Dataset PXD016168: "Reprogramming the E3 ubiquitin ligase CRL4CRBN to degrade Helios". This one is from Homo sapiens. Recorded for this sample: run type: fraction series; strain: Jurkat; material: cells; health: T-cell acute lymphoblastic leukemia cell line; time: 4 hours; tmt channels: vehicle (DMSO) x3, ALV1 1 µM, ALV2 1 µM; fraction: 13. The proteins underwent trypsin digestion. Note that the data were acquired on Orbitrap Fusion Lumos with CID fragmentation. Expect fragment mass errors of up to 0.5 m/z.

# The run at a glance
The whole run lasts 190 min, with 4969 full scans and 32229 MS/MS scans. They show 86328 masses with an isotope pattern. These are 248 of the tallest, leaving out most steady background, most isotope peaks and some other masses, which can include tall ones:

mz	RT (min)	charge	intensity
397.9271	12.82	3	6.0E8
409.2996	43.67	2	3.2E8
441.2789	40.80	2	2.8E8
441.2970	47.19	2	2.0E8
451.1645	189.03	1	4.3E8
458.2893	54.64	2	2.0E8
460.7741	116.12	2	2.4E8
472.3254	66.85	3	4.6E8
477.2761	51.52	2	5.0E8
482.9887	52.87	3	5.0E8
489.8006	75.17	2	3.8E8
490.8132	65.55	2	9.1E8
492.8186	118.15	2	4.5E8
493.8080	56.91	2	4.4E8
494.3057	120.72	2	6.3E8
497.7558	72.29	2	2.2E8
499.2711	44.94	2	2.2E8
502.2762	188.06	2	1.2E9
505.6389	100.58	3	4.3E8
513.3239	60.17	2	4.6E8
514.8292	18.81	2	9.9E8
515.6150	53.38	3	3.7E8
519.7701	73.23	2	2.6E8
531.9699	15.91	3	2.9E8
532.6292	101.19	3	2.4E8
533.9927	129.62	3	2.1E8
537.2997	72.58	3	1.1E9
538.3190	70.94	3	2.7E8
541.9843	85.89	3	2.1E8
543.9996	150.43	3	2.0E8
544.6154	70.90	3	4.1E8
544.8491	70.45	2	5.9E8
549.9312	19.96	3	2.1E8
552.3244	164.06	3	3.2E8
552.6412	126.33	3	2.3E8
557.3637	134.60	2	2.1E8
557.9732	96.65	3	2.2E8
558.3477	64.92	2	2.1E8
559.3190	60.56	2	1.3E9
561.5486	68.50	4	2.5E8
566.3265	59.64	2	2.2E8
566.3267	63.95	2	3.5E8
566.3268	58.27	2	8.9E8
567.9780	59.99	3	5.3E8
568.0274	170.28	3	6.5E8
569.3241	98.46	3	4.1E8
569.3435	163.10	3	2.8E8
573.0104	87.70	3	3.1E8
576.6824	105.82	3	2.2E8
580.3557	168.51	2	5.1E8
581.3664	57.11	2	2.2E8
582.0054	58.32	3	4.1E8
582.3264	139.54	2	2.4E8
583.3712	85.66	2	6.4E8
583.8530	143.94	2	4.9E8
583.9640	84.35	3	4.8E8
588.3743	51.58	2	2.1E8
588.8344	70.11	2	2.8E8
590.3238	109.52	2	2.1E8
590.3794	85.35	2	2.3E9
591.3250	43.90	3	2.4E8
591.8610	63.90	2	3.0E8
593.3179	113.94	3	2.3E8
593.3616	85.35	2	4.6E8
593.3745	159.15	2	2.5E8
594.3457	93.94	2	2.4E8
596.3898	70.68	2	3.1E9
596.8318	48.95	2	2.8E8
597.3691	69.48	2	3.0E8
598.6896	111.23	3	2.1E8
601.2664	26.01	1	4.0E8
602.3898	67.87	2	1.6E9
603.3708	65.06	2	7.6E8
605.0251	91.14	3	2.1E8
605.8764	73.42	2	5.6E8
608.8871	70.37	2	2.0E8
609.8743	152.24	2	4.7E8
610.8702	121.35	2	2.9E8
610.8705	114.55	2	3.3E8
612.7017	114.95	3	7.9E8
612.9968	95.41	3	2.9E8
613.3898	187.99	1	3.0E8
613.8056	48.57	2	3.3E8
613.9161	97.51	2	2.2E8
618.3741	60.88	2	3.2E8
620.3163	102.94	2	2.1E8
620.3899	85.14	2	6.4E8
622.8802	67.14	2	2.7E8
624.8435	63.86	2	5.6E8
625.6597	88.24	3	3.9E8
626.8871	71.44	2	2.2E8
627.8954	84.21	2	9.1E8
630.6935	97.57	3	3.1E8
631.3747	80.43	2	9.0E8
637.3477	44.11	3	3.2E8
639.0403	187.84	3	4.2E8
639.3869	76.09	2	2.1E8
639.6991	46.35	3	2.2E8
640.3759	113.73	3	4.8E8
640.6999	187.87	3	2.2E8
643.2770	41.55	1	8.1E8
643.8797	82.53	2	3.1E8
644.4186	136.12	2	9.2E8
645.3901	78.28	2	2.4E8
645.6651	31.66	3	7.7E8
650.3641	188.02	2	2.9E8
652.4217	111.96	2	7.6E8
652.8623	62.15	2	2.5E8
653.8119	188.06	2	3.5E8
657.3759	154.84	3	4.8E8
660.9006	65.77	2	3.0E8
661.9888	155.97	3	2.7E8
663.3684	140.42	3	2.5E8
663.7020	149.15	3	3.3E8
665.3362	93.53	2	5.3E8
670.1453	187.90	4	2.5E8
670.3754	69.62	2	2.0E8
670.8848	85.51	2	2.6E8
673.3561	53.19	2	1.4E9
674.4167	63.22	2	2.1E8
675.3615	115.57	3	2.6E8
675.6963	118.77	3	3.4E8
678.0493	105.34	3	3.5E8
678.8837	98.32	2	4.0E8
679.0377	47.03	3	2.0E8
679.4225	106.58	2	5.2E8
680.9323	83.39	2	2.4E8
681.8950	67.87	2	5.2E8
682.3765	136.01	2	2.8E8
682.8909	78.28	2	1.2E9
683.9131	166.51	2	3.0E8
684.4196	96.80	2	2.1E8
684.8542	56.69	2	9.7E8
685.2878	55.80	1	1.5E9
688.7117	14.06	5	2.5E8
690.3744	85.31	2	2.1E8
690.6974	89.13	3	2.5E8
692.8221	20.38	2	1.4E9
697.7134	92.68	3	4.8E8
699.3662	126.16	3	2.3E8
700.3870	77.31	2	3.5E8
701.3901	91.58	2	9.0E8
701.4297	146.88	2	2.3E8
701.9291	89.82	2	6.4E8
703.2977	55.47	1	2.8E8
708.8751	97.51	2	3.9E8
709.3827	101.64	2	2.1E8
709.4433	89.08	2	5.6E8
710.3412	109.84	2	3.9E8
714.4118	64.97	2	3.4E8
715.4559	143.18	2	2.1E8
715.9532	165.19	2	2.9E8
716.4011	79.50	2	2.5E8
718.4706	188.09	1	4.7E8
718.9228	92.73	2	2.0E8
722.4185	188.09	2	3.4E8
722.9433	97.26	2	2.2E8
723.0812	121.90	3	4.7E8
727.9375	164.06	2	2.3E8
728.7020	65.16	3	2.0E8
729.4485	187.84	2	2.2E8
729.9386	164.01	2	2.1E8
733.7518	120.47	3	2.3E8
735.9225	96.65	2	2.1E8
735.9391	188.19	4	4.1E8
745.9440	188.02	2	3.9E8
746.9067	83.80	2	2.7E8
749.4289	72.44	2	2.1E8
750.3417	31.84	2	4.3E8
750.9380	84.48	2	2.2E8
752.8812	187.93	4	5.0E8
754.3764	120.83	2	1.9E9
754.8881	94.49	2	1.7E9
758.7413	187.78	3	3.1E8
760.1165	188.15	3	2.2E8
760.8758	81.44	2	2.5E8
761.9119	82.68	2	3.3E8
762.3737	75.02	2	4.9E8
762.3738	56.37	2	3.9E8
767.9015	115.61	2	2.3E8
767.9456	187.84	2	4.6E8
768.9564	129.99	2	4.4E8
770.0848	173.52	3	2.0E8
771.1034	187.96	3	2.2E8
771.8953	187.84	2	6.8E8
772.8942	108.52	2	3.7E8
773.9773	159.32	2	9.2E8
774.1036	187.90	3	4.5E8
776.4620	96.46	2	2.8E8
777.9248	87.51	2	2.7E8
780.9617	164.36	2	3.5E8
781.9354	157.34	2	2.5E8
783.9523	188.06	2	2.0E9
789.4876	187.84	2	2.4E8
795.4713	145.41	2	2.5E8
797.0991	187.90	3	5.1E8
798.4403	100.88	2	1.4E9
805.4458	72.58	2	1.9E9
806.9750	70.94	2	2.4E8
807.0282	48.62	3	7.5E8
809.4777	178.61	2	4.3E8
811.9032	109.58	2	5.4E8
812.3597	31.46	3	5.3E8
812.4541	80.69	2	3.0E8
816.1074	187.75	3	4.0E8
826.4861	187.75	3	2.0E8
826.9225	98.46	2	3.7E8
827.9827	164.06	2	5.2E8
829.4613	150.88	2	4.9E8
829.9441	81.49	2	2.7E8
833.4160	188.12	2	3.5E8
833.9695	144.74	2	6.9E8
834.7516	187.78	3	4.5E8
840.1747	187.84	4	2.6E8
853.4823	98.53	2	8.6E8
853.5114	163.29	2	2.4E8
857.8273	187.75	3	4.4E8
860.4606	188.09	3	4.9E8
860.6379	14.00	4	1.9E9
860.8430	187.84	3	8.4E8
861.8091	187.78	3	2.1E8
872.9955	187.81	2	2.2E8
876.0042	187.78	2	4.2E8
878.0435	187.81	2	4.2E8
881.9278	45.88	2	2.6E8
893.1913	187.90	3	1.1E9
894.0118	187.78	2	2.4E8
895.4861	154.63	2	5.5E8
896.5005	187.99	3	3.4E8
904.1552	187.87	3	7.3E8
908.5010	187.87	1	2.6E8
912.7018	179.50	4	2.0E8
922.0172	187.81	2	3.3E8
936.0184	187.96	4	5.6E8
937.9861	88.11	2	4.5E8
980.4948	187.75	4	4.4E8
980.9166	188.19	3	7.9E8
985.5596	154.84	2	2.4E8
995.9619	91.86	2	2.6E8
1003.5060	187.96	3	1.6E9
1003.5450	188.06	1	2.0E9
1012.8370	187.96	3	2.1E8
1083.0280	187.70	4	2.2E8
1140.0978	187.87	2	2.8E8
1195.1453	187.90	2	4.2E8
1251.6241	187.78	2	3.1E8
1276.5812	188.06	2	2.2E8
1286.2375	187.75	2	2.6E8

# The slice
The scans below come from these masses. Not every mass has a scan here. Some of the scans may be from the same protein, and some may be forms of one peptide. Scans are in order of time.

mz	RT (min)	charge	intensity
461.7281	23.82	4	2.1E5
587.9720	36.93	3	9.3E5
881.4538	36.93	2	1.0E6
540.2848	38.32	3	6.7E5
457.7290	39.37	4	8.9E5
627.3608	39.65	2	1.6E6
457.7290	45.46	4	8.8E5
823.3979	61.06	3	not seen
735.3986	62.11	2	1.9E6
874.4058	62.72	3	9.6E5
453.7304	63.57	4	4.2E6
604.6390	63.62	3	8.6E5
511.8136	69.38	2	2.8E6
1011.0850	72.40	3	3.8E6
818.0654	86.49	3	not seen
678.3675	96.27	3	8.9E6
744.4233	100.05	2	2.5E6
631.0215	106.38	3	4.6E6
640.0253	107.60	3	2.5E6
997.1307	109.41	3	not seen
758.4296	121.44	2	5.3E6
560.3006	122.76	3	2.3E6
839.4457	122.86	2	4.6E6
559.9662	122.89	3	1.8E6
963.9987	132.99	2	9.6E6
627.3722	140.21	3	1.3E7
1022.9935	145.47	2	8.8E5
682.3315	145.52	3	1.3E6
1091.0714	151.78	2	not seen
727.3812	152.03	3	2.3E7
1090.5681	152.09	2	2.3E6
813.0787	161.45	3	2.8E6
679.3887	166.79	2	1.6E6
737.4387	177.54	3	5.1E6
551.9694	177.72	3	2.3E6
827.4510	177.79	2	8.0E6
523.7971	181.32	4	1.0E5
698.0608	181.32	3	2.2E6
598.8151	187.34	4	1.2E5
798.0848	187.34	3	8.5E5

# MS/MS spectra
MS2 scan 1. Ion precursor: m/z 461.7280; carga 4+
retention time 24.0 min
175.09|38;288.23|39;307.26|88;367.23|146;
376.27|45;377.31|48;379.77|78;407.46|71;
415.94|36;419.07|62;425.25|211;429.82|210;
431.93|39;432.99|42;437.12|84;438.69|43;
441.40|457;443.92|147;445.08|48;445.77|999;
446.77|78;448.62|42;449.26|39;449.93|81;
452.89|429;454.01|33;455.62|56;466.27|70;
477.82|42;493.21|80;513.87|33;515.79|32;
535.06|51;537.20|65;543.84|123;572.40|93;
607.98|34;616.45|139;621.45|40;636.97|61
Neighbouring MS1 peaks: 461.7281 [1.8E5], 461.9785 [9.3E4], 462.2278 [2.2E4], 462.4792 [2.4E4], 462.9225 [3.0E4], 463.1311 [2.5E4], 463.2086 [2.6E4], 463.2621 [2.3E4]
Marked peaks: {"175.09": "y1", "288.23": "y2", "307.26": "b3^2", "367.23": "b1", "425.25": "y3", "437.12": "y6^2", "466.27": "b2", "515.79": "y8^2", "543.84": "b8^2", "572.40": "y4", "616.45": "y10^2", "636.97": "b9^2"}
Peptide call: [TMT6plex]-HVM[Oxidation]SNTGNWM[Oxidation]HIR (prob. 99%)

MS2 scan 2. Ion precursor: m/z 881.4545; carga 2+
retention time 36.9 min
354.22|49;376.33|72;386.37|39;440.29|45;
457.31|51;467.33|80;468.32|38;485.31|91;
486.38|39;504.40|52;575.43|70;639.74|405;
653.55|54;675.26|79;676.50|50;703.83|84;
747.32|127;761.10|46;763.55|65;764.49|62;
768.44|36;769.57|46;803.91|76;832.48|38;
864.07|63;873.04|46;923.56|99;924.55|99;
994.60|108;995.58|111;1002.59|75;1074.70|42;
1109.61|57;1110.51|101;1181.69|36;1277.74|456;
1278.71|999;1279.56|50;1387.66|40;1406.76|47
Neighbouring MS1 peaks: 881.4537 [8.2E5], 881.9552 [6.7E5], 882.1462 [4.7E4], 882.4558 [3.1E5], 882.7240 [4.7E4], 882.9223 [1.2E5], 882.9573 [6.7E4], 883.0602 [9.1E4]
Marked peaks: {"376.33": "y1", "386.37": "a5", "457.31": "a6", "467.33": "b6-18", "485.31": "b6", "504.40": "y2", "575.43": "y3", "639.74": "y10^2", "653.55": "b8", "676.50": "y4", "703.83": "y12^2", "747.32": "y13^2", "763.55": "y5", "768.44": "b9", "923.56": "y6", "994.60": "y7", "1109.61": "y8", "1277.74": "y10", "1387.66": "y12-18"}
Peptide call: VGLSGAPADAC[Carbamidomethyl]STAQK[TMT6plex] (prob. 99%)

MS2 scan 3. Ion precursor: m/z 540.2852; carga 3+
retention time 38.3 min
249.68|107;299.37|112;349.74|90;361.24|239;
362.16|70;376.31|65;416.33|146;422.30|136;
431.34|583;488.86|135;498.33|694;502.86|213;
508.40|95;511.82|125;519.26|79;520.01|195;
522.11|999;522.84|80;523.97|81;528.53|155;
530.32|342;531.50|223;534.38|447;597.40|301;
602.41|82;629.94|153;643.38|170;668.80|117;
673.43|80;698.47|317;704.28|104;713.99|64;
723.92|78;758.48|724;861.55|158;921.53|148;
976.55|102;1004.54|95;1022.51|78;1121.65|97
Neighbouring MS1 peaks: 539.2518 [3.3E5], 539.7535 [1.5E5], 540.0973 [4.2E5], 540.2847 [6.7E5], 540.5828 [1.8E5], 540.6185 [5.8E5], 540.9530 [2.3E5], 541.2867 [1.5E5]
Marked peaks: {"249.68": "y4^2", "299.37": "y5^2", "349.74": "y6^2", "361.24": "y3", "362.16": "y3 iso1", "416.33": "b2", "422.30": "y7-18^2", "431.34": "y7^2", "488.86": "y8^2", "498.33": "y4", "502.86": "b7-18^2", "511.82": "b7^2", "530.32": "b3", "534.38": "precursor-18^3", "597.40": "y5", "602.41": "y10^2", "629.94": "b9^2", "643.38": "b4", "673.43": "b10^2", "698.47": "y6", "713.99": "b11-18^2", "758.48": "b5", "861.55": "y7", "921.53": "b6", "976.55": "y8", "1004.54": "b7-18", "1022.51": "b7", "1121.65": "b8"}
Peptide call: [TMT6plex]-AN[Deamidated]NIDYTVHSVR (prob. 95%)

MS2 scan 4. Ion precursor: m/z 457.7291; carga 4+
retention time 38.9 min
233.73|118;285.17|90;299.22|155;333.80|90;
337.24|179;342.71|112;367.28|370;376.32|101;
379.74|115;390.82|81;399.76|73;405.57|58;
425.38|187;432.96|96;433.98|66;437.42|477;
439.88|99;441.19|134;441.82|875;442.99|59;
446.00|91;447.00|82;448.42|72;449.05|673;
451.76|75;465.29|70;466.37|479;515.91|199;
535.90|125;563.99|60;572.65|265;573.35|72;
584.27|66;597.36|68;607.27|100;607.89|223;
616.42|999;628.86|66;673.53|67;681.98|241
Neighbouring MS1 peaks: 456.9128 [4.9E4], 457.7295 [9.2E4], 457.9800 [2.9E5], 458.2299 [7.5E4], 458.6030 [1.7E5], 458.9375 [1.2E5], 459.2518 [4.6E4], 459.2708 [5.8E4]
Relative to scan 1, this peptide measures about 16.00 Da lighter. The peaks in common include that scan's b1, b2, y3, y8^2 and y10^2. Shifted by that mass, divided by the ion's charge: scan 1's b3^2 to 299.22, b8^2 to 535.90, b9^2 to 628.86.
Marked peaks: {"233.73": "b2^2", "299.22": "b3^2", "342.71": "b4^2", "367.28": "b1", "379.74": "y5^2", "399.76": "b5^2", "425.38": "y3", "448.42": "b2-18", "465.29": "y7^2", "466.37": "b2", "515.91": "y8^2", "535.90": "b8^2", "563.99": "y9-18^2", "597.36": "b3", "616.42": "y10^2", "628.86": "b9^2", "681.98": "y11^2"}
Peptide call: [TMT6plex]-HVMSNTGNWM[Oxidation]HIR (prob. 99%)

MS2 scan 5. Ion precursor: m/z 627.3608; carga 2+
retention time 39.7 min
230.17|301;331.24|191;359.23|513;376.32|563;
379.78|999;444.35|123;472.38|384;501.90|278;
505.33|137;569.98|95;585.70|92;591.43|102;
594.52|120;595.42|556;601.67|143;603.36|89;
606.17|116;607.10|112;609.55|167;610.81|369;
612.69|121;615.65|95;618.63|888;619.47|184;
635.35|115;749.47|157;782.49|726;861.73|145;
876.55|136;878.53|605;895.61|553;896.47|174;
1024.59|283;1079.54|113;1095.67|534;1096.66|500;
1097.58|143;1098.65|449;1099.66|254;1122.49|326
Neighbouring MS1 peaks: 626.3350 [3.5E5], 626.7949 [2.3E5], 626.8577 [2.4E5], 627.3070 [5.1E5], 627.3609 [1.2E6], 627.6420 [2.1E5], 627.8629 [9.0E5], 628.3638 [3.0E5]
Marked peaks: {"359.23": "y3", "472.38": "y4", "585.70": "y5", "618.63": "precursor-18^2", "782.49": "b4", "861.73": "y7", "895.61": "b5", "896.47": "b5 iso1", "1079.54": "b7"}
Peptide call: [TMT6plex]-YM[Oxidation]ELLALR (prob. 85%) / other (prob. 15%)

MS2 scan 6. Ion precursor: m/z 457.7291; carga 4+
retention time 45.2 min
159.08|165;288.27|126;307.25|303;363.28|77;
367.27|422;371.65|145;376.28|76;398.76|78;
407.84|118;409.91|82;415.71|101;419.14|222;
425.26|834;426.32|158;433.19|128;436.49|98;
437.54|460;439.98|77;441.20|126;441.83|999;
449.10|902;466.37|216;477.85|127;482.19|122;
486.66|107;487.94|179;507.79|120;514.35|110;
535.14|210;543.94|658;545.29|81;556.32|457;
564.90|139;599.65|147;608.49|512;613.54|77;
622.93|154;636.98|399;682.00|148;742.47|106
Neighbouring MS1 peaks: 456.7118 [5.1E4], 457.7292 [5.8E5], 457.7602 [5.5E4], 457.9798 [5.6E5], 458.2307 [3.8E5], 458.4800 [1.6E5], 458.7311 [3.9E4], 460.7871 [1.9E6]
Same precursor as scan 4, but 6 min later. A modification may sit on another residue here, which would move the fragments between the two sites. Recurring here: scan 4's b1, b2, y3 and y11^2.
Marked peaks: {"159.08": "imm. W", "288.27": "y2", "307.25": "b3^2", "367.27": "b1", "398.76": "b5-18^2", "407.84": "b5^2", "425.26": "y3", "426.32": "y3 iso1", "466.37": "b2", "477.85": "b7-18^2", "486.66": "b7^2", "487.94": "y12^3", "507.79": "y8^2", "543.94": "b8^2", "556.32": "y4", "564.90": "y9^2", "608.49": "y10^2", "613.54": "b3", "636.98": "b9^2", "682.00": "y11^2", "742.47": "y5"}
Peptide call: [TMT6plex]-HVM[Oxidation]SNTGNWMHIR (prob. 99%)

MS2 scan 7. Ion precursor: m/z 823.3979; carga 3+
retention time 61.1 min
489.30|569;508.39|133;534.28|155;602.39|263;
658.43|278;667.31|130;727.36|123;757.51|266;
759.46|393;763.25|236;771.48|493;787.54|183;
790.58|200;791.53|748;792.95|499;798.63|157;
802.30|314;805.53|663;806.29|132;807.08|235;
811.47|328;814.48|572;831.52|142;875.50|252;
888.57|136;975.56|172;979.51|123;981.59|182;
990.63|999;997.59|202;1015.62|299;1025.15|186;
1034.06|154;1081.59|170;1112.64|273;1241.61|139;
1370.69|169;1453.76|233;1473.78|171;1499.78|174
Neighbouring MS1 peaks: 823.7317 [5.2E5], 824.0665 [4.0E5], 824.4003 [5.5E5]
Marked peaks: {"489.30": "y4", "508.39": "y9^2", "602.39": "y5", "727.36": "b11^2", "814.48": "y7-17", "831.52": "y7", "888.57": "b6", "975.56": "b7", "981.59": "b16-18^2", "990.63": "b16^2", "997.59": "y9-18", "1015.62": "y9", "1025.15": "b17-18^2", "1034.06": "b17^2", "1081.59": "b18-18^2", "1112.64": "y10-18", "1453.76": "b11"}
Peptide call: [TMT6plex]-TSQLNDSSEM[Oxidation]DPSTQISLNR (prob. 90%)

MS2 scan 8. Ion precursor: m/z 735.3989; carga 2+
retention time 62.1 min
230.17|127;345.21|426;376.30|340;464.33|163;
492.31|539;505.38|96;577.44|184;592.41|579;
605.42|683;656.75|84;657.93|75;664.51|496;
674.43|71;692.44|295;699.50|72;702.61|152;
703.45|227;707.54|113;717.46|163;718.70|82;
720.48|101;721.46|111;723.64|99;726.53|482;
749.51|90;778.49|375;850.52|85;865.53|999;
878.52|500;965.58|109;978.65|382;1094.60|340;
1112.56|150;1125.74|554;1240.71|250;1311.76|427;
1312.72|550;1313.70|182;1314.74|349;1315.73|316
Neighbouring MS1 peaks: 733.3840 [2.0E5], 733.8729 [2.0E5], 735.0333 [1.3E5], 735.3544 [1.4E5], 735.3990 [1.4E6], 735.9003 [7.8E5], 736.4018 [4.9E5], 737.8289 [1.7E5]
Marked peaks: {"345.21": "b1", "376.30": "y1", "464.33": "a2", "492.31": "b2", "505.38": "y2", "577.44": "a3", "592.41": "y3", "605.42": "b3", "674.43": "b4-18", "692.44": "b4", "703.45": "y4-18", "721.46": "y4", "726.53": "precursor-18^2", "749.51": "b5", "778.49": "y5", "850.52": "a6", "865.53": "y6", "878.52": "b6", "965.58": "b7", "978.65": "y7", "1094.60": "b8", "1125.74": "y8"}
Peptide call: [TMT6plex]-DFISGESEK[TMT6plex] (prob. 99%)

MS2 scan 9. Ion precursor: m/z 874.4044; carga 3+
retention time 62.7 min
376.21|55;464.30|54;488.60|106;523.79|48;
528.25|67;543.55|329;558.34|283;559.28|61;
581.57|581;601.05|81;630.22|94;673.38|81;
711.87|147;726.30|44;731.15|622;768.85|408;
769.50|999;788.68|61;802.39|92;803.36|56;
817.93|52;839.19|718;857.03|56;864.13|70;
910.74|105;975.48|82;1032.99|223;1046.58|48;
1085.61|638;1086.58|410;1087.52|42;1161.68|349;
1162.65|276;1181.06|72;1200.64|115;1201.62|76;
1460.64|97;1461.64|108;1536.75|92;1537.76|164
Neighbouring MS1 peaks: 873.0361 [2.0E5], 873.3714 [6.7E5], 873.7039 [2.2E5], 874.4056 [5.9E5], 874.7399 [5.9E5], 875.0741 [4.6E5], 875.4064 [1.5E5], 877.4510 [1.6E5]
Marked peaks: {"464.30": "b2", "488.60": "b7^2", "523.79": "b8^2", "543.55": "y10^2", "558.34": "y5", "559.28": "y5 iso1", "581.57": "b9^2", "601.05": "y11^2", "630.22": "b10^2", "673.38": "y6", "731.15": "y13^2", "768.85": "b12^2", "788.68": "y14^2", "802.39": "y7", "803.36": "y7 iso1", "910.74": "b15^2", "1046.58": "b8", "1085.61": "y10", "1086.58": "y10 iso1", "1161.68": "b9", "1162.65": "b9 iso1", "1200.64": "y11", "1201.62": "y11 iso1", "1460.64": "y13", "1461.64": "y13 iso1", "1536.75": "b12"}
Peptide call: [TMT6plex]-PHGPELDADPYDPGEEDPAQSR (prob. 90%)

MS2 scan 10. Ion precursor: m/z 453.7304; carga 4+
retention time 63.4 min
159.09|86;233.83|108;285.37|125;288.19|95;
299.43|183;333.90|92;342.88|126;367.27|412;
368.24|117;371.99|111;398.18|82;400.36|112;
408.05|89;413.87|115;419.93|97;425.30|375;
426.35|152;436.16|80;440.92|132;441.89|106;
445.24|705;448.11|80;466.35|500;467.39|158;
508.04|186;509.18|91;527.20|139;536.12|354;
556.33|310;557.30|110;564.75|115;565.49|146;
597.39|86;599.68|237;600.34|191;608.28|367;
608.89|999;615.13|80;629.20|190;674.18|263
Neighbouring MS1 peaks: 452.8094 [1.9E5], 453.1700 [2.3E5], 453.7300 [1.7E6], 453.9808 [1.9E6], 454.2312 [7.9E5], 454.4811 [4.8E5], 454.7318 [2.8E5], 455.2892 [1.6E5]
Relative to scan 4, the neutral mass is about 15.99 Da lighter. The peaks in common include scan 4's b2, b2^2, b3, b3^2, b4^2, b8^2, b9^2 and y3. Shifted by that mass, divided by the ion's charge: that scan's y8^2 to 508.04, y10^2 to 608.28, y11^2 to 674.18.
Marked peaks: {"159.09": "imm. W", "233.83": "b2^2", "288.19": "y2", "299.43": "b3^2", "342.88": "b4^2", "367.27": "b1", "368.24": "b1 iso1", "425.30": "y3", "466.35": "b2", "467.39": "b2 iso1", "508.04": "y8^2", "536.12": "b8^2", "556.33": "y4", "557.30": "y4 iso1", "564.75": "y9^2", "597.39": "b3", "608.28": "y10^2", "629.20": "b9^2", "674.18": "y11^2"}
Peptide call: [TMT6plex]-HVMSNTGNWMHIR (prob. 99%)

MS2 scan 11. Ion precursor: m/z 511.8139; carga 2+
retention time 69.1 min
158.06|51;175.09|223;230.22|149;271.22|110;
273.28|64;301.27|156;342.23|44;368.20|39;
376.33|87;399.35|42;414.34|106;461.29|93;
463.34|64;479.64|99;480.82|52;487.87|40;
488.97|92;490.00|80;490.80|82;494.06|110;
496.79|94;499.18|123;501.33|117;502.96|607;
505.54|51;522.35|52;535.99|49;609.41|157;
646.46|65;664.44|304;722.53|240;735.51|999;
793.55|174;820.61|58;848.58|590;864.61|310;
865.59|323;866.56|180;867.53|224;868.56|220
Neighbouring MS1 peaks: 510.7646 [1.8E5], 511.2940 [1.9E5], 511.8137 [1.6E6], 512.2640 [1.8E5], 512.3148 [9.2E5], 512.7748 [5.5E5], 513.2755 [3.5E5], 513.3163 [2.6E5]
Marked peaks: {"158.06": "y1-17", "175.09": "y1", "271.22": "y2-17", "273.28": "a1", "301.27": "b1", "342.23": "y3-17", "414.34": "b2", "501.33": "b3", "502.96": "precursor-18^2", "522.35": "y4", "609.41": "y5", "646.46": "b4-18", "664.44": "b4", "722.53": "y6", "735.51": "b5", "820.61": "a6", "848.58": "b6"}
Peptide call: [TMT6plex]-ALSYALR (prob. 99%)

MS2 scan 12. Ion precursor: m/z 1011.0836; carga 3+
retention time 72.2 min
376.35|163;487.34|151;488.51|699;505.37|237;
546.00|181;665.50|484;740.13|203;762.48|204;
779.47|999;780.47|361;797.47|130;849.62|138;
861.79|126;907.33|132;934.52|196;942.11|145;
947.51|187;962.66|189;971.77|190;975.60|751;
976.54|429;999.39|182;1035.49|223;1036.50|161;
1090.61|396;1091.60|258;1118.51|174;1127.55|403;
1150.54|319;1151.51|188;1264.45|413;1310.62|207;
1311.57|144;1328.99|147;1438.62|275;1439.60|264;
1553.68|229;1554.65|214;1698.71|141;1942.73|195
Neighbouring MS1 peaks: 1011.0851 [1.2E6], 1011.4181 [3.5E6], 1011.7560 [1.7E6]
Marked peaks: {"376.35": "y1", "487.34": "b2", "488.51": "y6^2", "505.37": "y2", "546.00": "y7^2", "665.50": "y3", "740.13": "y11^2", "762.48": "b4 or y4-17", "779.47": "y4", "780.47": "y4 iso1", "797.47": "y12^2", "849.62": "b13^2", "861.79": "y13^2", "907.33": "b14^2", "934.52": "b6", "962.66": "b15-18^2", "971.77": "b15^2", "975.60": "y6", "976.54": "y6 iso1", "999.39": "y15^2", "1035.49": "b7", "1036.50": "b7 iso1", "1090.61": "y7", "1091.60": "y7 iso1", "1150.54": "b8", "1151.51": "b8 iso1", "1264.45": "b20^2", "1310.62": "b9", "1311.57": "b9 iso1", "1328.99": "b21^2", "1438.62": "b10", "1439.60": "b10 iso1", "1553.68": "b11", "1554.65": "b11 iso1"}
Peptide call: [TMT6plex]-WAC[Carbamidomethyl]DGDTDC[Carbamidomethyl]QDGSDEDPVNC[Carbamidomethyl]EK[TMT6plex] (prob. 99%)

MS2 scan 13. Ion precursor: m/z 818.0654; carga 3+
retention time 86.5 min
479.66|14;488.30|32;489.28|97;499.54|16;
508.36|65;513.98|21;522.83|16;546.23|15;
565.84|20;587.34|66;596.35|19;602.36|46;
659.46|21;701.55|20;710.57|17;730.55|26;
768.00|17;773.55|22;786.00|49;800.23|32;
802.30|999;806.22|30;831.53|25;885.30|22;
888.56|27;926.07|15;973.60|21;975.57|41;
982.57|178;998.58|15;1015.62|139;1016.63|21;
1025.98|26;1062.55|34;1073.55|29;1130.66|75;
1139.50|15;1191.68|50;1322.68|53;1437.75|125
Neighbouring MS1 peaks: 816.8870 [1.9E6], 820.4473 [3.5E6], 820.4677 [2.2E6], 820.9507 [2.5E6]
Against scan 7, the neutral mass is about 16.00 Da lighter. The peaks in common include that scan's b6, b7, y4, y5, y7, y9 and y9^2. Shifted by that mass, divided by the ion's charge: that scan's b11 to 1437.75, b16^2 to 982.57, b17^2 to 1025.98.
Marked peaks: {"489.28": "y4", "508.36": "y9^2", "565.84": "y10^2", "602.36": "y5", "659.46": "b4", "773.55": "b5", "802.30": "b13-18^2", "831.53": "y7", "888.56": "b6", "973.60": "b16-18^2", "975.57": "b7", "982.57": "b16^2", "1015.62": "y9", "1016.63": "y9 iso1", "1025.98": "b17^2", "1062.55": "b8", "1073.55": "b18-18^2", "1130.66": "y10", "1191.68": "b9", "1322.68": "b10", "1437.75": "b11"}
Peptide call: [TMT6plex]-TSQLNDSSEMDPSTQISLNR (prob. 99%)

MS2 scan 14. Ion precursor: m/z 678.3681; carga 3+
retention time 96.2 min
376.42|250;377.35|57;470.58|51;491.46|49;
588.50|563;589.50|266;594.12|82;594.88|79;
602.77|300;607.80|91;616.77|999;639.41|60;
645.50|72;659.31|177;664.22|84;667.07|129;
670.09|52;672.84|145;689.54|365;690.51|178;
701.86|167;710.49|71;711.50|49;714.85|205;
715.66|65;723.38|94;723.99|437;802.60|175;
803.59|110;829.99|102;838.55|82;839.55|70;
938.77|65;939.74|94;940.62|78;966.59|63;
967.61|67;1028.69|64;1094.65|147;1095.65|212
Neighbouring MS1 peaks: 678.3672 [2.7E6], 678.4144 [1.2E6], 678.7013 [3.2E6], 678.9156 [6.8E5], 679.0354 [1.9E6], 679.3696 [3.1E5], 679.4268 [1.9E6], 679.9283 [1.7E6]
Marked peaks: {"376.42": "y1", "377.35": "y1 iso1", "470.58": "y6^2", "491.46": "y2", "588.50": "y3", "589.50": "y3 iso1", "616.77": "b8^2", "639.41": "b3", "689.54": "y4", "690.51": "y4 iso1", "710.49": "b4", "723.38": "b10^2", "802.60": "y5", "803.59": "y5 iso1", "838.55": "b5", "939.74": "y6", "966.59": "b6", "1094.65": "b7"}
Peptide call: [TMT6plex]-DFFAQQQHLTPDK[TMT6plex] (prob. 99%)

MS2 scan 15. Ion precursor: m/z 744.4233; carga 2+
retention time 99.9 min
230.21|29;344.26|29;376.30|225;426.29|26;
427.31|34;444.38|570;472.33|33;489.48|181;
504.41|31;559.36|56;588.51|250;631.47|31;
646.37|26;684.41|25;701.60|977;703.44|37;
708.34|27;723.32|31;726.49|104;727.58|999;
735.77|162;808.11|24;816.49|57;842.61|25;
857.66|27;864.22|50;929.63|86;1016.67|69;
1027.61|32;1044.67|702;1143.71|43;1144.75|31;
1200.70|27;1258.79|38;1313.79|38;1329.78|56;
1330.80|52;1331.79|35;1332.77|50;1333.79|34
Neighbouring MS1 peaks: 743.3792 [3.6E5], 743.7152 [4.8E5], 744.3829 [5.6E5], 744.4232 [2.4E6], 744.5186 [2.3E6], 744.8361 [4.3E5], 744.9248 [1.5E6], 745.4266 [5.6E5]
Marked peaks: {"344.26": "b1", "426.29": "y4-18", "427.31": "y4-17", "444.38": "y4 or a2", "472.33": "b2", "646.37": "b4", "703.44": "b5", "735.77": "precursor-18^2", "816.49": "b6", "842.61": "y8", "929.63": "y9 or b7", "1027.61": "b8-17", "1044.67": "b8", "1143.71": "b9", "1200.70": "b10", "1313.79": "b11"}
Peptide call: [TMT6plex]-NQSSGLLDVGLR (prob. 99%)

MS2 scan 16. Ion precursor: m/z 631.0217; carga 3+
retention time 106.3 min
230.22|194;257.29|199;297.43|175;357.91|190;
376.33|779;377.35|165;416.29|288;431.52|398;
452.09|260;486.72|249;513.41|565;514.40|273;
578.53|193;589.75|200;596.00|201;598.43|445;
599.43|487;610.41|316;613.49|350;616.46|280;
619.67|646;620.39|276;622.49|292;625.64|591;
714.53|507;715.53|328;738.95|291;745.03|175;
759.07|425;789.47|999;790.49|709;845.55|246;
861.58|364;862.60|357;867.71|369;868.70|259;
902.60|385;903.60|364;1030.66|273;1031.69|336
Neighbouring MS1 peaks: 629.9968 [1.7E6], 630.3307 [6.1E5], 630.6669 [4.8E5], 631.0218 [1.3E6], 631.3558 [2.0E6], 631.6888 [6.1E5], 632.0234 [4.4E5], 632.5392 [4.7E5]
Marked peaks: {"257.29": "y2^2 or b3^2", "357.91": "y4^2", "376.33": "y1", "377.35": "y1 iso1", "416.29": "b2", "431.52": "y5^2", "452.09": "b6^2", "513.41": "y2", "589.75": "b8^2", "714.53": "y4", "789.47": "b5", "861.58": "y5", "902.60": "b6", "1030.66": "b7"}
Peptide call: [TMT6plex]-GQ[Deamidated]PIYIQFSNHK[TMT6plex] (prob. 80%) / other (prob. 20%)

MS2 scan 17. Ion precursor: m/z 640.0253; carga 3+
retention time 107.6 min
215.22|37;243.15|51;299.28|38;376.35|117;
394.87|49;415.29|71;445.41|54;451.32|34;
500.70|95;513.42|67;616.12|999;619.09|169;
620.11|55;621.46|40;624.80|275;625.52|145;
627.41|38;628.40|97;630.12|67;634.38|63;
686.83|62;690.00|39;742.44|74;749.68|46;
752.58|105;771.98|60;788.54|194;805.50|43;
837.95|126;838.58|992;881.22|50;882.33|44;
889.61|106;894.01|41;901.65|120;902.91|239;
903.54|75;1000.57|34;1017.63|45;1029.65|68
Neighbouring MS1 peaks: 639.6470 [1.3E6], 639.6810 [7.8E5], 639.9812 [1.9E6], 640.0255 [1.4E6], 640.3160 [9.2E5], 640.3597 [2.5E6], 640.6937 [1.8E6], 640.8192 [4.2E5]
Marked peaks: {"376.35": "y1", "415.29": "b2", "445.41": "y5^2", "451.32": "b6^2", "513.42": "y2", "625.52": "b4", "627.41": "y3", "742.44": "y4", "752.58": "y10^2", "771.98": "b11^2", "788.54": "b5", "889.61": "y5", "901.65": "b6", "1000.57": "y6-17", "1017.63": "y6", "1029.65": "b7"}
Peptide call: [TMT6plex]-GQPIYIQFS[Formyl]NHK[TMT6plex] (prob. 90%)

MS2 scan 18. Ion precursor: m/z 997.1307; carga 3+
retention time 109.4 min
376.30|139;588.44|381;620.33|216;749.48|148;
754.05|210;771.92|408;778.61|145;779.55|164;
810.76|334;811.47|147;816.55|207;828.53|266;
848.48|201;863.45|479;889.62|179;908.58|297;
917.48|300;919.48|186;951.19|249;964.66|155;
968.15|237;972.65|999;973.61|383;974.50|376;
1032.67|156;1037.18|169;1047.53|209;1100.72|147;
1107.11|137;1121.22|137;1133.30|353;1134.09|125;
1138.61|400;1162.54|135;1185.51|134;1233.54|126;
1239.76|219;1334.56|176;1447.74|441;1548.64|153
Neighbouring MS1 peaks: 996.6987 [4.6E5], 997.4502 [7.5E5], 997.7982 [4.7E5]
Marked peaks: {"376.30": "y1", "620.33": "y3", "749.48": "y4", "771.92": "y11^2", "816.55": "b16-18^2", "828.53": "y12^2", "848.48": "b8", "863.45": "y5", "917.48": "b18-18^2", "919.48": "b9", "1047.53": "b10", "1107.11": "y18^2", "1121.22": "b21^2", "1138.61": "y7", "1162.54": "b11", "1185.51": "b22^2", "1233.54": "b12", "1239.76": "y8", "1334.56": "b13", "1447.74": "b14", "1548.64": "b15"}
Peptide call: EFGDQAEAAQDATLTTTTFQNEDEK[TMT6plex] (prob. 99%)

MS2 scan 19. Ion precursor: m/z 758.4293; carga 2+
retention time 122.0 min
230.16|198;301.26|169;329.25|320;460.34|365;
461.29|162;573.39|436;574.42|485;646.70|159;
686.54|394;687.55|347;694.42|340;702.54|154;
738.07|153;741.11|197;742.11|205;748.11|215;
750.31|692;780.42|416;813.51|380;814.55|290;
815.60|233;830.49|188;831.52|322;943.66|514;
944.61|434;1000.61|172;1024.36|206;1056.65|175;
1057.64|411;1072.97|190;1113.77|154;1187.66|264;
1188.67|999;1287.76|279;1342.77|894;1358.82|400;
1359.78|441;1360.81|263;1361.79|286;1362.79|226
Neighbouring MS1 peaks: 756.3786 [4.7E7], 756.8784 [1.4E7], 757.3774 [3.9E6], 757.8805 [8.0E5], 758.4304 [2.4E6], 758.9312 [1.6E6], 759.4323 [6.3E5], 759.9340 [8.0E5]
Marked peaks: {"301.26": "a1", "329.25": "b1", "460.34": "b2", "573.39": "b3", "574.42": "y5", "686.54": "b4", "702.54": "y6", "830.49": "y7", "943.66": "y8", "1056.65": "y9", "1187.66": "y10"}
Peptide call: [TMT6plex]-VMLLQQGLNDR (prob. 99%)

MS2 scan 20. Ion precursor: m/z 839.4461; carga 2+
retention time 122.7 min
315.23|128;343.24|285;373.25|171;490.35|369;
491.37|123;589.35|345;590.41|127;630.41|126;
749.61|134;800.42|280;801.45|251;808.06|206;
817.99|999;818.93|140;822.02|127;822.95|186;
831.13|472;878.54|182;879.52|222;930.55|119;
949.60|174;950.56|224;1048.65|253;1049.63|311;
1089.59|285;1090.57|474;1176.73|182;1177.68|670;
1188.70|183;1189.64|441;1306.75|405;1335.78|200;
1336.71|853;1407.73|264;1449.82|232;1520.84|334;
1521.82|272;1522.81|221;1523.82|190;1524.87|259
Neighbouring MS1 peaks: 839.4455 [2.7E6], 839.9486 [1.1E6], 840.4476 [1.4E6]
Marked peaks: {"315.23": "a1", "343.24": "b1", "373.25": "y3", "490.35": "b2", "491.37": "b2 iso1", "589.35": "b3", "590.41": "b3 iso1", "630.41": "y5", "749.61": "b4", "800.42": "y7", "878.54": "b5", "949.60": "b6", "1048.65": "b7", "1089.59": "y9", "1176.73": "b8", "1188.70": "y10", "1335.78": "y11"}
Peptide call: [TMT6plex]-LFVC[Carbamidomethyl]EAVQETPR (prob. 99%)

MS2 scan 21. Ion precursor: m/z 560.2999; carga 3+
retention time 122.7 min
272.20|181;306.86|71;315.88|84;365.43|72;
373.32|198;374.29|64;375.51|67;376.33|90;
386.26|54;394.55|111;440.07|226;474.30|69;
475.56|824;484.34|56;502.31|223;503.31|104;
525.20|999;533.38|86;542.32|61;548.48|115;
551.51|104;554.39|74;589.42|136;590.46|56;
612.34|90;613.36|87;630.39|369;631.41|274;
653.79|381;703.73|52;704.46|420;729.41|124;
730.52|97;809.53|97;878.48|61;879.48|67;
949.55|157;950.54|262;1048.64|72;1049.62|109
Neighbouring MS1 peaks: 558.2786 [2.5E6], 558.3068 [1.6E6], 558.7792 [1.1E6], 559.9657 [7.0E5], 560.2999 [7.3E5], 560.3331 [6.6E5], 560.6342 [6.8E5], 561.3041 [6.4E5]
Marked peaks: {"272.20": "y2", "315.88": "y5^2", "365.43": "y6^2", "373.32": "y3", "374.29": "y3 iso1", "475.56": "b6^2", "484.34": "y4-18", "502.31": "y4", "525.20": "b7^2", "589.42": "b3", "590.46": "b3 iso1", "612.34": "y5-18", "630.39": "y5", "653.79": "b9^2", "729.41": "y6", "878.48": "b5", "949.55": "b6", "1048.64": "b7"}
Peptide call: [TMT6plex]-LFVC[Carbamidomethyl]EAVQETPR via the M+1 peak (prob. 99%)

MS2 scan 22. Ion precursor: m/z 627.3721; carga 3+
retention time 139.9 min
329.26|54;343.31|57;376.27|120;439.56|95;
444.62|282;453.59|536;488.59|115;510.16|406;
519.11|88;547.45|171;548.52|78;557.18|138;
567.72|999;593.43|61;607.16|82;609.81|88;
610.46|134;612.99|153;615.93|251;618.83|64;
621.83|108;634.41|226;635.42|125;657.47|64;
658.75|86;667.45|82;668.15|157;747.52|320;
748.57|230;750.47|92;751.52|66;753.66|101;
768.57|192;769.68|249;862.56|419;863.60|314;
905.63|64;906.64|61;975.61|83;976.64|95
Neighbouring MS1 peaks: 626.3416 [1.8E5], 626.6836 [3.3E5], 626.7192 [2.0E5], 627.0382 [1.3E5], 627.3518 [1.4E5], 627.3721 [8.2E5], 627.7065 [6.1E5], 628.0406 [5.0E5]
Marked peaks: {"343.31": "b1", "376.27": "y1", "453.59": "b6^2", "488.59": "y7^2", "510.16": "b7^2", "547.45": "y3", "548.52": "y3 iso1", "557.18": "y8^2", "567.72": "b8^2", "634.41": "y4", "635.42": "y4 iso1", "667.45": "b4 or b10^2", "747.52": "y5", "750.47": "b5-18", "768.57": "b5", "769.68": "y12^2", "862.56": "y6", "905.63": "b6", "975.61": "y7"}
Peptide call: [TMT6plex]-LPNLTHLN[Deamidated]LSGNK[TMT6plex] (prob. 98%)

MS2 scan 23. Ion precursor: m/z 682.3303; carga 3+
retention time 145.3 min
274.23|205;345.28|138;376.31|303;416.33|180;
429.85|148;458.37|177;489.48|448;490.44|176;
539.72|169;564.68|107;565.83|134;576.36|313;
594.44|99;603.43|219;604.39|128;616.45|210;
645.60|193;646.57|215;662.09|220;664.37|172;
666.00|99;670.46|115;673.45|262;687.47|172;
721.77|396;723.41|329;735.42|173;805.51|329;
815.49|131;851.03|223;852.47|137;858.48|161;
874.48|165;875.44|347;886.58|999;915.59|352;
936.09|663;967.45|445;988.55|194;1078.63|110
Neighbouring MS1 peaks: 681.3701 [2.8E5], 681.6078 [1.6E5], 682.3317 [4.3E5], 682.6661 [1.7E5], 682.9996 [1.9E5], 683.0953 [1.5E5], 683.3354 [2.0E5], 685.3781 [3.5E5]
Marked peaks: {"274.23": "y2", "345.28": "y3", "416.33": "y4", "458.37": "b8^2", "539.72": "b9^2", "565.83": "y9^2", "576.36": "y5", "594.44": "y10^2", "616.45": "b3", "662.09": "b11^2", "687.47": "b4", "723.41": "y6", "735.42": "b12^2", "815.49": "b13^2", "851.03": "b14^2", "852.47": "y7", "858.48": "b7", "886.58": "b15^2", "915.59": "b8", "936.09": "b16^2", "967.45": "y8", "1078.63": "b9"}
Peptide call: [TMT6plex]-C[Carbamidomethyl]LLAGGGGYDEFC[Carbamidomethyl]AAVR (prob. 99%)

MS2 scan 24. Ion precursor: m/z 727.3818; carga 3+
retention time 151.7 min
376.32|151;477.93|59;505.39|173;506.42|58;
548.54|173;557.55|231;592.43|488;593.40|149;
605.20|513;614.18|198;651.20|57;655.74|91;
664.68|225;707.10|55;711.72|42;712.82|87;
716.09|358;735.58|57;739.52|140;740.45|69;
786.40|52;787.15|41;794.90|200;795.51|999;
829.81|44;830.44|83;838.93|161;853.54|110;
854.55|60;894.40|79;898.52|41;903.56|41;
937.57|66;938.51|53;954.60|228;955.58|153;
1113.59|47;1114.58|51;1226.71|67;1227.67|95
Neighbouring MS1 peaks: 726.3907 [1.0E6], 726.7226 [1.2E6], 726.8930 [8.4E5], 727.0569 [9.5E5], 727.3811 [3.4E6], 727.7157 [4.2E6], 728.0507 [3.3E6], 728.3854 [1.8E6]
Marked peaks: {"376.32": "y1", "477.93": "y6^2", "505.39": "y2", "506.42": "y2 iso1", "548.54": "b7-18^2", "557.55": "b7^2", "592.43": "y3", "593.40": "y3 iso1", "605.20": "b8-18^2", "614.18": "b8^2", "664.68": "b9^2", "735.58": "b4", "739.52": "y4", "740.45": "y4 iso1", "794.90": "b11^2", "853.54": "y5", "854.55": "y5 iso1", "898.52": "b5", "937.57": "y6-17", "954.60": "y6", "955.58": "y6 iso1", "1113.59": "b7", "1226.71": "b8"}
Peptide call: [TMT6plex]-NDLYYNTITNFSEK[TMT6plex] (prob. 99%)

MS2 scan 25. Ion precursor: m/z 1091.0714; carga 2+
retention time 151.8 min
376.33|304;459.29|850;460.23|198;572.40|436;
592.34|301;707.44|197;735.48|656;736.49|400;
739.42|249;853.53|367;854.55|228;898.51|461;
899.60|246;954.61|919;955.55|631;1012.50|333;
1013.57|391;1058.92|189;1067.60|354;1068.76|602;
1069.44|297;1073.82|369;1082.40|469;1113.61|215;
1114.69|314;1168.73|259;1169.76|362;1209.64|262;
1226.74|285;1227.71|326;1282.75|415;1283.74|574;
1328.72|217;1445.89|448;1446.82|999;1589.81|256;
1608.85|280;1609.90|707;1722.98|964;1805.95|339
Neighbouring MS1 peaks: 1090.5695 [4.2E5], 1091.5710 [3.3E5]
Marked peaks: {"376.33": "y1", "459.29": "b2", "460.23": "b2 iso1", "572.40": "b3", "592.34": "y3", "707.44": "a4", "735.48": "b4", "736.49": "b4 iso1", "739.42": "y4", "853.53": "y5", "854.55": "y5 iso1", "898.51": "b5", "899.60": "b5 iso1", "954.61": "y6", "955.55": "y6 iso1", "1012.50": "b6", "1067.60": "y7", "1113.61": "b7", "1168.73": "y8", "1209.64": "b8-17", "1226.74": "b8", "1282.75": "y9", "1445.89": "y10", "1608.85": "y11"}
Peptide call: [TMT6plex]-NDLYYNTITNFSEK[TMT6plex] via the M+1 peak (prob. 75%) / [TMT6plex]-NDLYYN[Deamidated]TITNFSEK[TMT6plex] (prob. 20%)
The 1 Da shift has two readings: isotope or deamidation.

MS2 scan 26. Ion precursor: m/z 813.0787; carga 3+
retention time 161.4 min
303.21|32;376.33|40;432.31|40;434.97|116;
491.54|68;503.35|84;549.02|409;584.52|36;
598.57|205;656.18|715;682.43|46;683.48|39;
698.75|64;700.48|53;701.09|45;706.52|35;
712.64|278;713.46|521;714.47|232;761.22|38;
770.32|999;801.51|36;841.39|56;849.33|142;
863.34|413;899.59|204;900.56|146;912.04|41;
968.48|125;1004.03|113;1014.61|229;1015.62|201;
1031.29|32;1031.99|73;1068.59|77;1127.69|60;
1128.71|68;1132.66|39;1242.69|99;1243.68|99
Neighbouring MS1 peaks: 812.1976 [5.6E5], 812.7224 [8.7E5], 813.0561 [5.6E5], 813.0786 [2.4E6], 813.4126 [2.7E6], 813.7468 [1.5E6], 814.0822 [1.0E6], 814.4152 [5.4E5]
Marked peaks: {"303.21": "y2", "432.31": "y3", "434.97": "b6^2", "491.54": "b7^2", "503.35": "y4", "549.02": "b8^2", "598.57": "b9^2", "656.18": "b10^2", "712.64": "b11^2", "713.46": "y6", "714.47": "y6 iso1", "770.32": "b12^2", "863.34": "b13^2", "899.59": "y7", "900.56": "y7 iso1", "968.48": "b15^2", "1014.61": "y8", "1127.69": "y9", "1242.69": "y10"}
Peptide call: [TMT6plex]-AEHSVDIDVDIDWPIAEQR (prob. 99%)

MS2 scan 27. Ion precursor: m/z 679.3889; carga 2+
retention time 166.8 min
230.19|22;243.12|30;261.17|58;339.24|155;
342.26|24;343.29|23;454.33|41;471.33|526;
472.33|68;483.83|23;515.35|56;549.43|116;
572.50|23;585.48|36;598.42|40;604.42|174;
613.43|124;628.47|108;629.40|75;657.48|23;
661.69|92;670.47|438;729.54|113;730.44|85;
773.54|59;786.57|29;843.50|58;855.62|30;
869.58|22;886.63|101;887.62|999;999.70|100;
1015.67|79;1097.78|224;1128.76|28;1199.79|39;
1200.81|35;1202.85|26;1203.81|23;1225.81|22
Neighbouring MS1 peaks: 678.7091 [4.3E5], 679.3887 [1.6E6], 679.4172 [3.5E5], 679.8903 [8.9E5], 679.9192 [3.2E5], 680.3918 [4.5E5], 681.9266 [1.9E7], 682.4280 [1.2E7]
Marked peaks: {"243.12": "y2-18", "261.17": "y2", "454.33": "y4-17", "471.33": "y4", "472.33": "y4 iso1", "515.35": "b2", "572.50": "y5", "628.47": "b3", "670.47": "precursor-18^2", "729.54": "b4", "730.44": "y7", "786.57": "b5", "843.50": "y8", "869.58": "b6-18", "887.62": "b6", "1097.78": "b8", "1225.81": "b9"}
Peptide call: [TMT6plex]-WVLTGTPIQN (prob. 99%)

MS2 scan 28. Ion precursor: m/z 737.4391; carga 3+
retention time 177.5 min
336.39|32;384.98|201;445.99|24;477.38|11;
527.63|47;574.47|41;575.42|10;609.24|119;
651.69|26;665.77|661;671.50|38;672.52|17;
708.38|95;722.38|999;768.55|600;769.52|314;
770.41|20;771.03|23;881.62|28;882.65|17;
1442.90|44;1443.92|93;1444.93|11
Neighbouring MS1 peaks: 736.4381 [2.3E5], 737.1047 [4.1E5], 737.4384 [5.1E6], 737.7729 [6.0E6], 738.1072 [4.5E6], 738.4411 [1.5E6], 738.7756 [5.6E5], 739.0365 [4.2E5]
Marked peaks: {"336.39": "y4^2", "384.98": "y5^2", "445.99": "b6^2", "477.38": "y2", "527.63": "b7^2", "574.47": "y3", "575.42": "y3 iso1", "609.24": "b8^2", "665.77": "b9^2", "671.50": "y4", "672.52": "y4 iso1", "722.38": "b10^2", "768.55": "y5", "769.52": "y5 iso1", "881.62": "y6", "882.65": "y6 iso1", "1442.90": "b10"}
Peptide call: [TMT6plex]-DVIPVHYYLIPPPTK[TMT6plex] (prob. 99%)

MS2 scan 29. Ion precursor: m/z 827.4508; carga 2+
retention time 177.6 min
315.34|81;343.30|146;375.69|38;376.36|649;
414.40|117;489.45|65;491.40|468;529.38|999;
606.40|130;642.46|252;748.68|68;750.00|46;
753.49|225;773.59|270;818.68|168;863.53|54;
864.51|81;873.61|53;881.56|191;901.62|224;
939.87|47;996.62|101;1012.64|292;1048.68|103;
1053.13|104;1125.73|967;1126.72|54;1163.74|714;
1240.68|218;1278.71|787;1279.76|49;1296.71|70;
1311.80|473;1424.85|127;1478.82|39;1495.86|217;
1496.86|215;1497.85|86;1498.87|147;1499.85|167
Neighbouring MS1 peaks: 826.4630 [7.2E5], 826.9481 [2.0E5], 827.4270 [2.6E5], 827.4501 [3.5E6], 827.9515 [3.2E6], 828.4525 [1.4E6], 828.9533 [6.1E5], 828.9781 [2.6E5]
Marked peaks: {"315.34": "a1", "343.30": "b1", "376.36": "y1", "414.40": "b2", "491.40": "y2", "529.38": "b3", "606.40": "y3", "642.46": "b4", "753.49": "y4", "773.59": "b5", "818.68": "precursor-18^2", "863.53": "y5-18", "864.51": "y5-17", "873.61": "a6", "881.56": "y5", "901.62": "b6", "1012.64": "y6", "1048.68": "b7", "1125.73": "y7", "1126.72": "y7 iso1", "1163.74": "b8", "1240.68": "y8", "1278.71": "b9", "1279.76": "b9 iso1", "1311.80": "y9"}
Peptide call: [TMT6plex]-IADLMQFDDK[TMT6plex] (prob. 99%)

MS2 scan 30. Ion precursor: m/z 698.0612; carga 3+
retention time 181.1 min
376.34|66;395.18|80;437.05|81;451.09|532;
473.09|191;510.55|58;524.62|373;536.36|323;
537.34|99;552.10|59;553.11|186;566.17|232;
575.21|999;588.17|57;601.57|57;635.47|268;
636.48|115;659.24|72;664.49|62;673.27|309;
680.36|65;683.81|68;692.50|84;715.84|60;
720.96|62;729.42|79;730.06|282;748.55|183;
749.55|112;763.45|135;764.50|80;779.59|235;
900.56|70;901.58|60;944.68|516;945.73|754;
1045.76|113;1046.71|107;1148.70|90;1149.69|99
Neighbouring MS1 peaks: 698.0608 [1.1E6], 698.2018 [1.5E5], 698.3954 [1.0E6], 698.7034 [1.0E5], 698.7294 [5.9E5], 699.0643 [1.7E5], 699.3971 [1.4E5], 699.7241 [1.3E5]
Marked peaks: {"376.34": "y1", "451.09": "b6^2", "473.09": "y6^2", "524.62": "b7^2", "536.36": "y2", "537.34": "y2 iso1", "566.17": "b8-18^2", "575.21": "b8^2", "635.47": "y3", "636.48": "y3 iso1", "673.27": "b10^2", "692.50": "precursor-18^3", "729.42": "b11^2", "748.55": "y4", "749.55": "y4 iso1", "763.45": "b5", "764.50": "b5 iso1", "900.56": "b6", "944.68": "y6", "1045.76": "y7", "1148.70": "b8"}
Peptide call: [TMT6plex]-EGISFHFTPVLVC[Carbamidomethyl]K[TMT6plex] (prob. 99%)

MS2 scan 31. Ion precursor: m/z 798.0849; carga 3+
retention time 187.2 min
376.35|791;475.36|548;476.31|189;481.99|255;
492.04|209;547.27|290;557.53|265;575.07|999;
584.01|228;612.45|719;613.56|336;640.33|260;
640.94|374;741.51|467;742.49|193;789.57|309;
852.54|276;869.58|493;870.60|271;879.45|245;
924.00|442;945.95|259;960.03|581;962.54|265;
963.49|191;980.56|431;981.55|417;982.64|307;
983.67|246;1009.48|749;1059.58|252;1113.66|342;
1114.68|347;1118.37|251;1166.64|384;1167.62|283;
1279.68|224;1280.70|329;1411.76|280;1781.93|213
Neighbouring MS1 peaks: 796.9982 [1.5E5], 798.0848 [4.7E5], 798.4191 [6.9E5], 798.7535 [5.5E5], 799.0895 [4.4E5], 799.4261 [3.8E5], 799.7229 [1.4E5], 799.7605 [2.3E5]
Marked peaks: {"376.35": "y1", "475.36": "y2", "476.31": "y2 iso1", "492.04": "y6^2", "547.27": "b3", "557.53": "y7^2", "575.07": "b8-18^2", "584.01": "b8^2", "612.45": "y3", "613.56": "y3 iso1", "640.33": "b9^2", "741.51": "y4", "742.49": "y4 iso1", "852.54": "y5-17", "869.58": "y5", "870.60": "y5 iso1", "879.45": "b6", "924.00": "y13^2", "962.54": "b7-18", "980.56": "b7", "982.64": "y6", "983.67": "y6 iso1", "1009.48": "b15^2", "1113.66": "y7", "1166.64": "b8", "1167.62": "b8 iso1", "1279.68": "b9"}
Peptide call: [TMT6plex]-SDDFGQTWIMIQEHVK[TMT6plex] (prob. 99%)

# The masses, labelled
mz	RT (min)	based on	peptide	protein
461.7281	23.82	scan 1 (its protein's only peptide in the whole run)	[TMT6plex]-HVM[Oxidation]SNTGNWM[Oxidation]HIR	NUP35 (rests on one peptide)
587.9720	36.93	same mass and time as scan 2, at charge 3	VGLSGAPADAC[Carbamidomethyl]STAQK[TMT6plex]	CMAS
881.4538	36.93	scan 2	VGLSGAPADAC[Carbamidomethyl]STAQK[TMT6plex]	CMAS
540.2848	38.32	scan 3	[TMT6plex]-AN[Deamidated]NIDYTVHSVR	TPP2
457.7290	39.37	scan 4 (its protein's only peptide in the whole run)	[TMT6plex]-HVMSNTGNWM[Oxidation]HIR	NUP35 (rests on one peptide)
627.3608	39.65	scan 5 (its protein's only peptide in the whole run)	[TMT6plex]-YM[Oxidation]ELLALR	MTM1 (rests on one peptide)
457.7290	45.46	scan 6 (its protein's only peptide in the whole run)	[TMT6plex]-HVM[Oxidation]SNTGNWMHIR	NUP35 (rests on one peptide)
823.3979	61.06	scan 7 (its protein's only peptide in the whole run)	[TMT6plex]-TSQLNDSSEM[Oxidation]DPSTQISLNR	TBC1D31 (rests on one peptide)
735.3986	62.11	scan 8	[TMT6plex]-DFISGESEK[TMT6plex]	C2CD3
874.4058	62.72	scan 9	[TMT6plex]-PHGPELDADPYDPGEEDPAQSR	NOC4L
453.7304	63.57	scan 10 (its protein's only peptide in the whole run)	[TMT6plex]-HVMSNTGNWMHIR	NUP35 (rests on one peptide)
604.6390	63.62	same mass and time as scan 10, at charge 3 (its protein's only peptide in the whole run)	[TMT6plex]-HVMSNTGNWMHIR	NUP35 (rests on one peptide)
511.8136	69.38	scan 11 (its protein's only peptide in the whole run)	[TMT6plex]-ALSYALR	TRPT1 (rests on one peptide)
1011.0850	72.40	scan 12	[TMT6plex]-WAC[Carbamidomethyl]DGDTDC[Carbamidomethyl]QDGSDEDPVNC[Carbamidomethyl]EK[TMT6plex]	SORL1
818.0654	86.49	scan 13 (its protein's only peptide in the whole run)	[TMT6plex]-TSQLNDSSEMDPSTQISLNR	TBC1D31 (rests on one peptide)
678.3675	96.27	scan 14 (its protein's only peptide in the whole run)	[TMT6plex]-DFFAQQQHLTPDK[TMT6plex]	CIAO3 (rests on one peptide)
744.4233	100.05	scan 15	[TMT6plex]-NQSSGLLDVGLR	C2CD3
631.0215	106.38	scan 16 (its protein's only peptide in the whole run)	[TMT6plex]-GQ[Deamidated]PIYIQFSNHK[TMT6plex] (uncertain)	PTBP1, if the peptide is right (rests on one peptide)
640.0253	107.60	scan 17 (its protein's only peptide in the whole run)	[TMT6plex]-GQPIYIQFS[Formyl]NHK[TMT6plex]	PTBP1 (rests on one peptide)
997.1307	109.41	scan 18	EFGDQAEAAQDATLTTTTFQNEDEK[TMT6plex]	NCAPG
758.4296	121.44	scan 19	[TMT6plex]-VMLLQQGLNDR	NCAPG
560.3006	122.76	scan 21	[TMT6plex]-LFVC[Carbamidomethyl]EAVQETPR via the M+1 peak	IFT140
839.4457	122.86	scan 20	[TMT6plex]-LFVC[Carbamidomethyl]EAVQETPR	IFT140
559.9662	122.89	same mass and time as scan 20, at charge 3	[TMT6plex]-LFVC[Carbamidomethyl]EAVQETPR	IFT140
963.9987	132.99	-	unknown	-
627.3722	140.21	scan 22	[TMT6plex]-LPNLTHLN[Deamidated]LSGNK[TMT6plex]	ANP32B
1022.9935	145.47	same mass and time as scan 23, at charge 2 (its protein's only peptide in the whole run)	[TMT6plex]-C[Carbamidomethyl]LLAGGGGYDEFC[Carbamidomethyl]AAVR	UBR3 (rests on one peptide)
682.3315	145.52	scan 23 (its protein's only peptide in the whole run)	[TMT6plex]-C[Carbamidomethyl]LLAGGGGYDEFC[Carbamidomethyl]AAVR	UBR3 (rests on one peptide)
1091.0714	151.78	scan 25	[TMT6plex]-NDLYYNTITNFSEK[TMT6plex] via the M+1 peak (uncertain)	HLTF
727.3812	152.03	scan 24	[TMT6plex]-NDLYYNTITNFSEK[TMT6plex]	HLTF
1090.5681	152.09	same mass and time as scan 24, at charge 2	[TMT6plex]-NDLYYNTITNFSEK[TMT6plex]	HLTF
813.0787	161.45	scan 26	[TMT6plex]-AEHSVDIDVDIDWPIAEQR	CMAS
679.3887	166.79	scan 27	[TMT6plex]-WVLTGTPIQN	HLTF
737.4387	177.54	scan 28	[TMT6plex]-DVIPVHYYLIPPPTK[TMT6plex]	TPP2
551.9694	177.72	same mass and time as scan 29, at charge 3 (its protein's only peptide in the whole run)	[TMT6plex]-IADLMQFDDK[TMT6plex]	ARHGAP19 (rests on one peptide)
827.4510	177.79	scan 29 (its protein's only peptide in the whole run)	[TMT6plex]-IADLMQFDDK[TMT6plex]	ARHGAP19 (rests on one peptide)
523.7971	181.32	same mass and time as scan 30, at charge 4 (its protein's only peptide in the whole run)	[TMT6plex]-EGISFHFTPVLVC[Carbamidomethyl]K[TMT6plex]	ADPGK (rests on one peptide)
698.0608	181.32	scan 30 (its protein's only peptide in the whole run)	[TMT6plex]-EGISFHFTPVLVC[Carbamidomethyl]K[TMT6plex]	ADPGK (rests on one peptide)
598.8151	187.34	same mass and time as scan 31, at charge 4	[TMT6plex]-SDDFGQTWIMIQEHVK[TMT6plex]	SORL1
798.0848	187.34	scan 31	[TMT6plex]-SDDFGQTWIMIQEHVK[TMT6plex]	SORL1

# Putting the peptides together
- Scans 2 and 26: 2 peptides of N-acylneuraminate cytidylyltransferase (CMAS, Q8NFW8). These scans cover residues 242-260 and 384-399 of its 434 residues.
- Scans 3 and 28: 2 peptides of Tripeptidyl-peptidase 2 (TPP2, P29144). These scans cover residues 468-479 and 985-999 of its 1249 residues.
- Scans 8 and 15: 2 peptides of C2 domain-containing protein 3 (C2CD3, Q4AC94). These scans cover residues 816-824 and 1169-1180 of its 2353 residues.
- Scans 12 and 31: 2 peptides of Sortilin-related receptor (SORL1, Q92673). These scans cover residues 234-249 and 1216-1237 of its 2214 residues.
- Scans 18 and 19: 2 peptides of Condensin complex subunit 3 (NCAPG, Q9BPX3). These scans cover residues 247-257 and 900-924 of its 1015 residues.
- Scans 24, 25 and 27: 2 peptides of Helicase-like transcription factor (HLTF, Q14527). These scans cover residues 268-281 and 582-591 of its 1009 residues.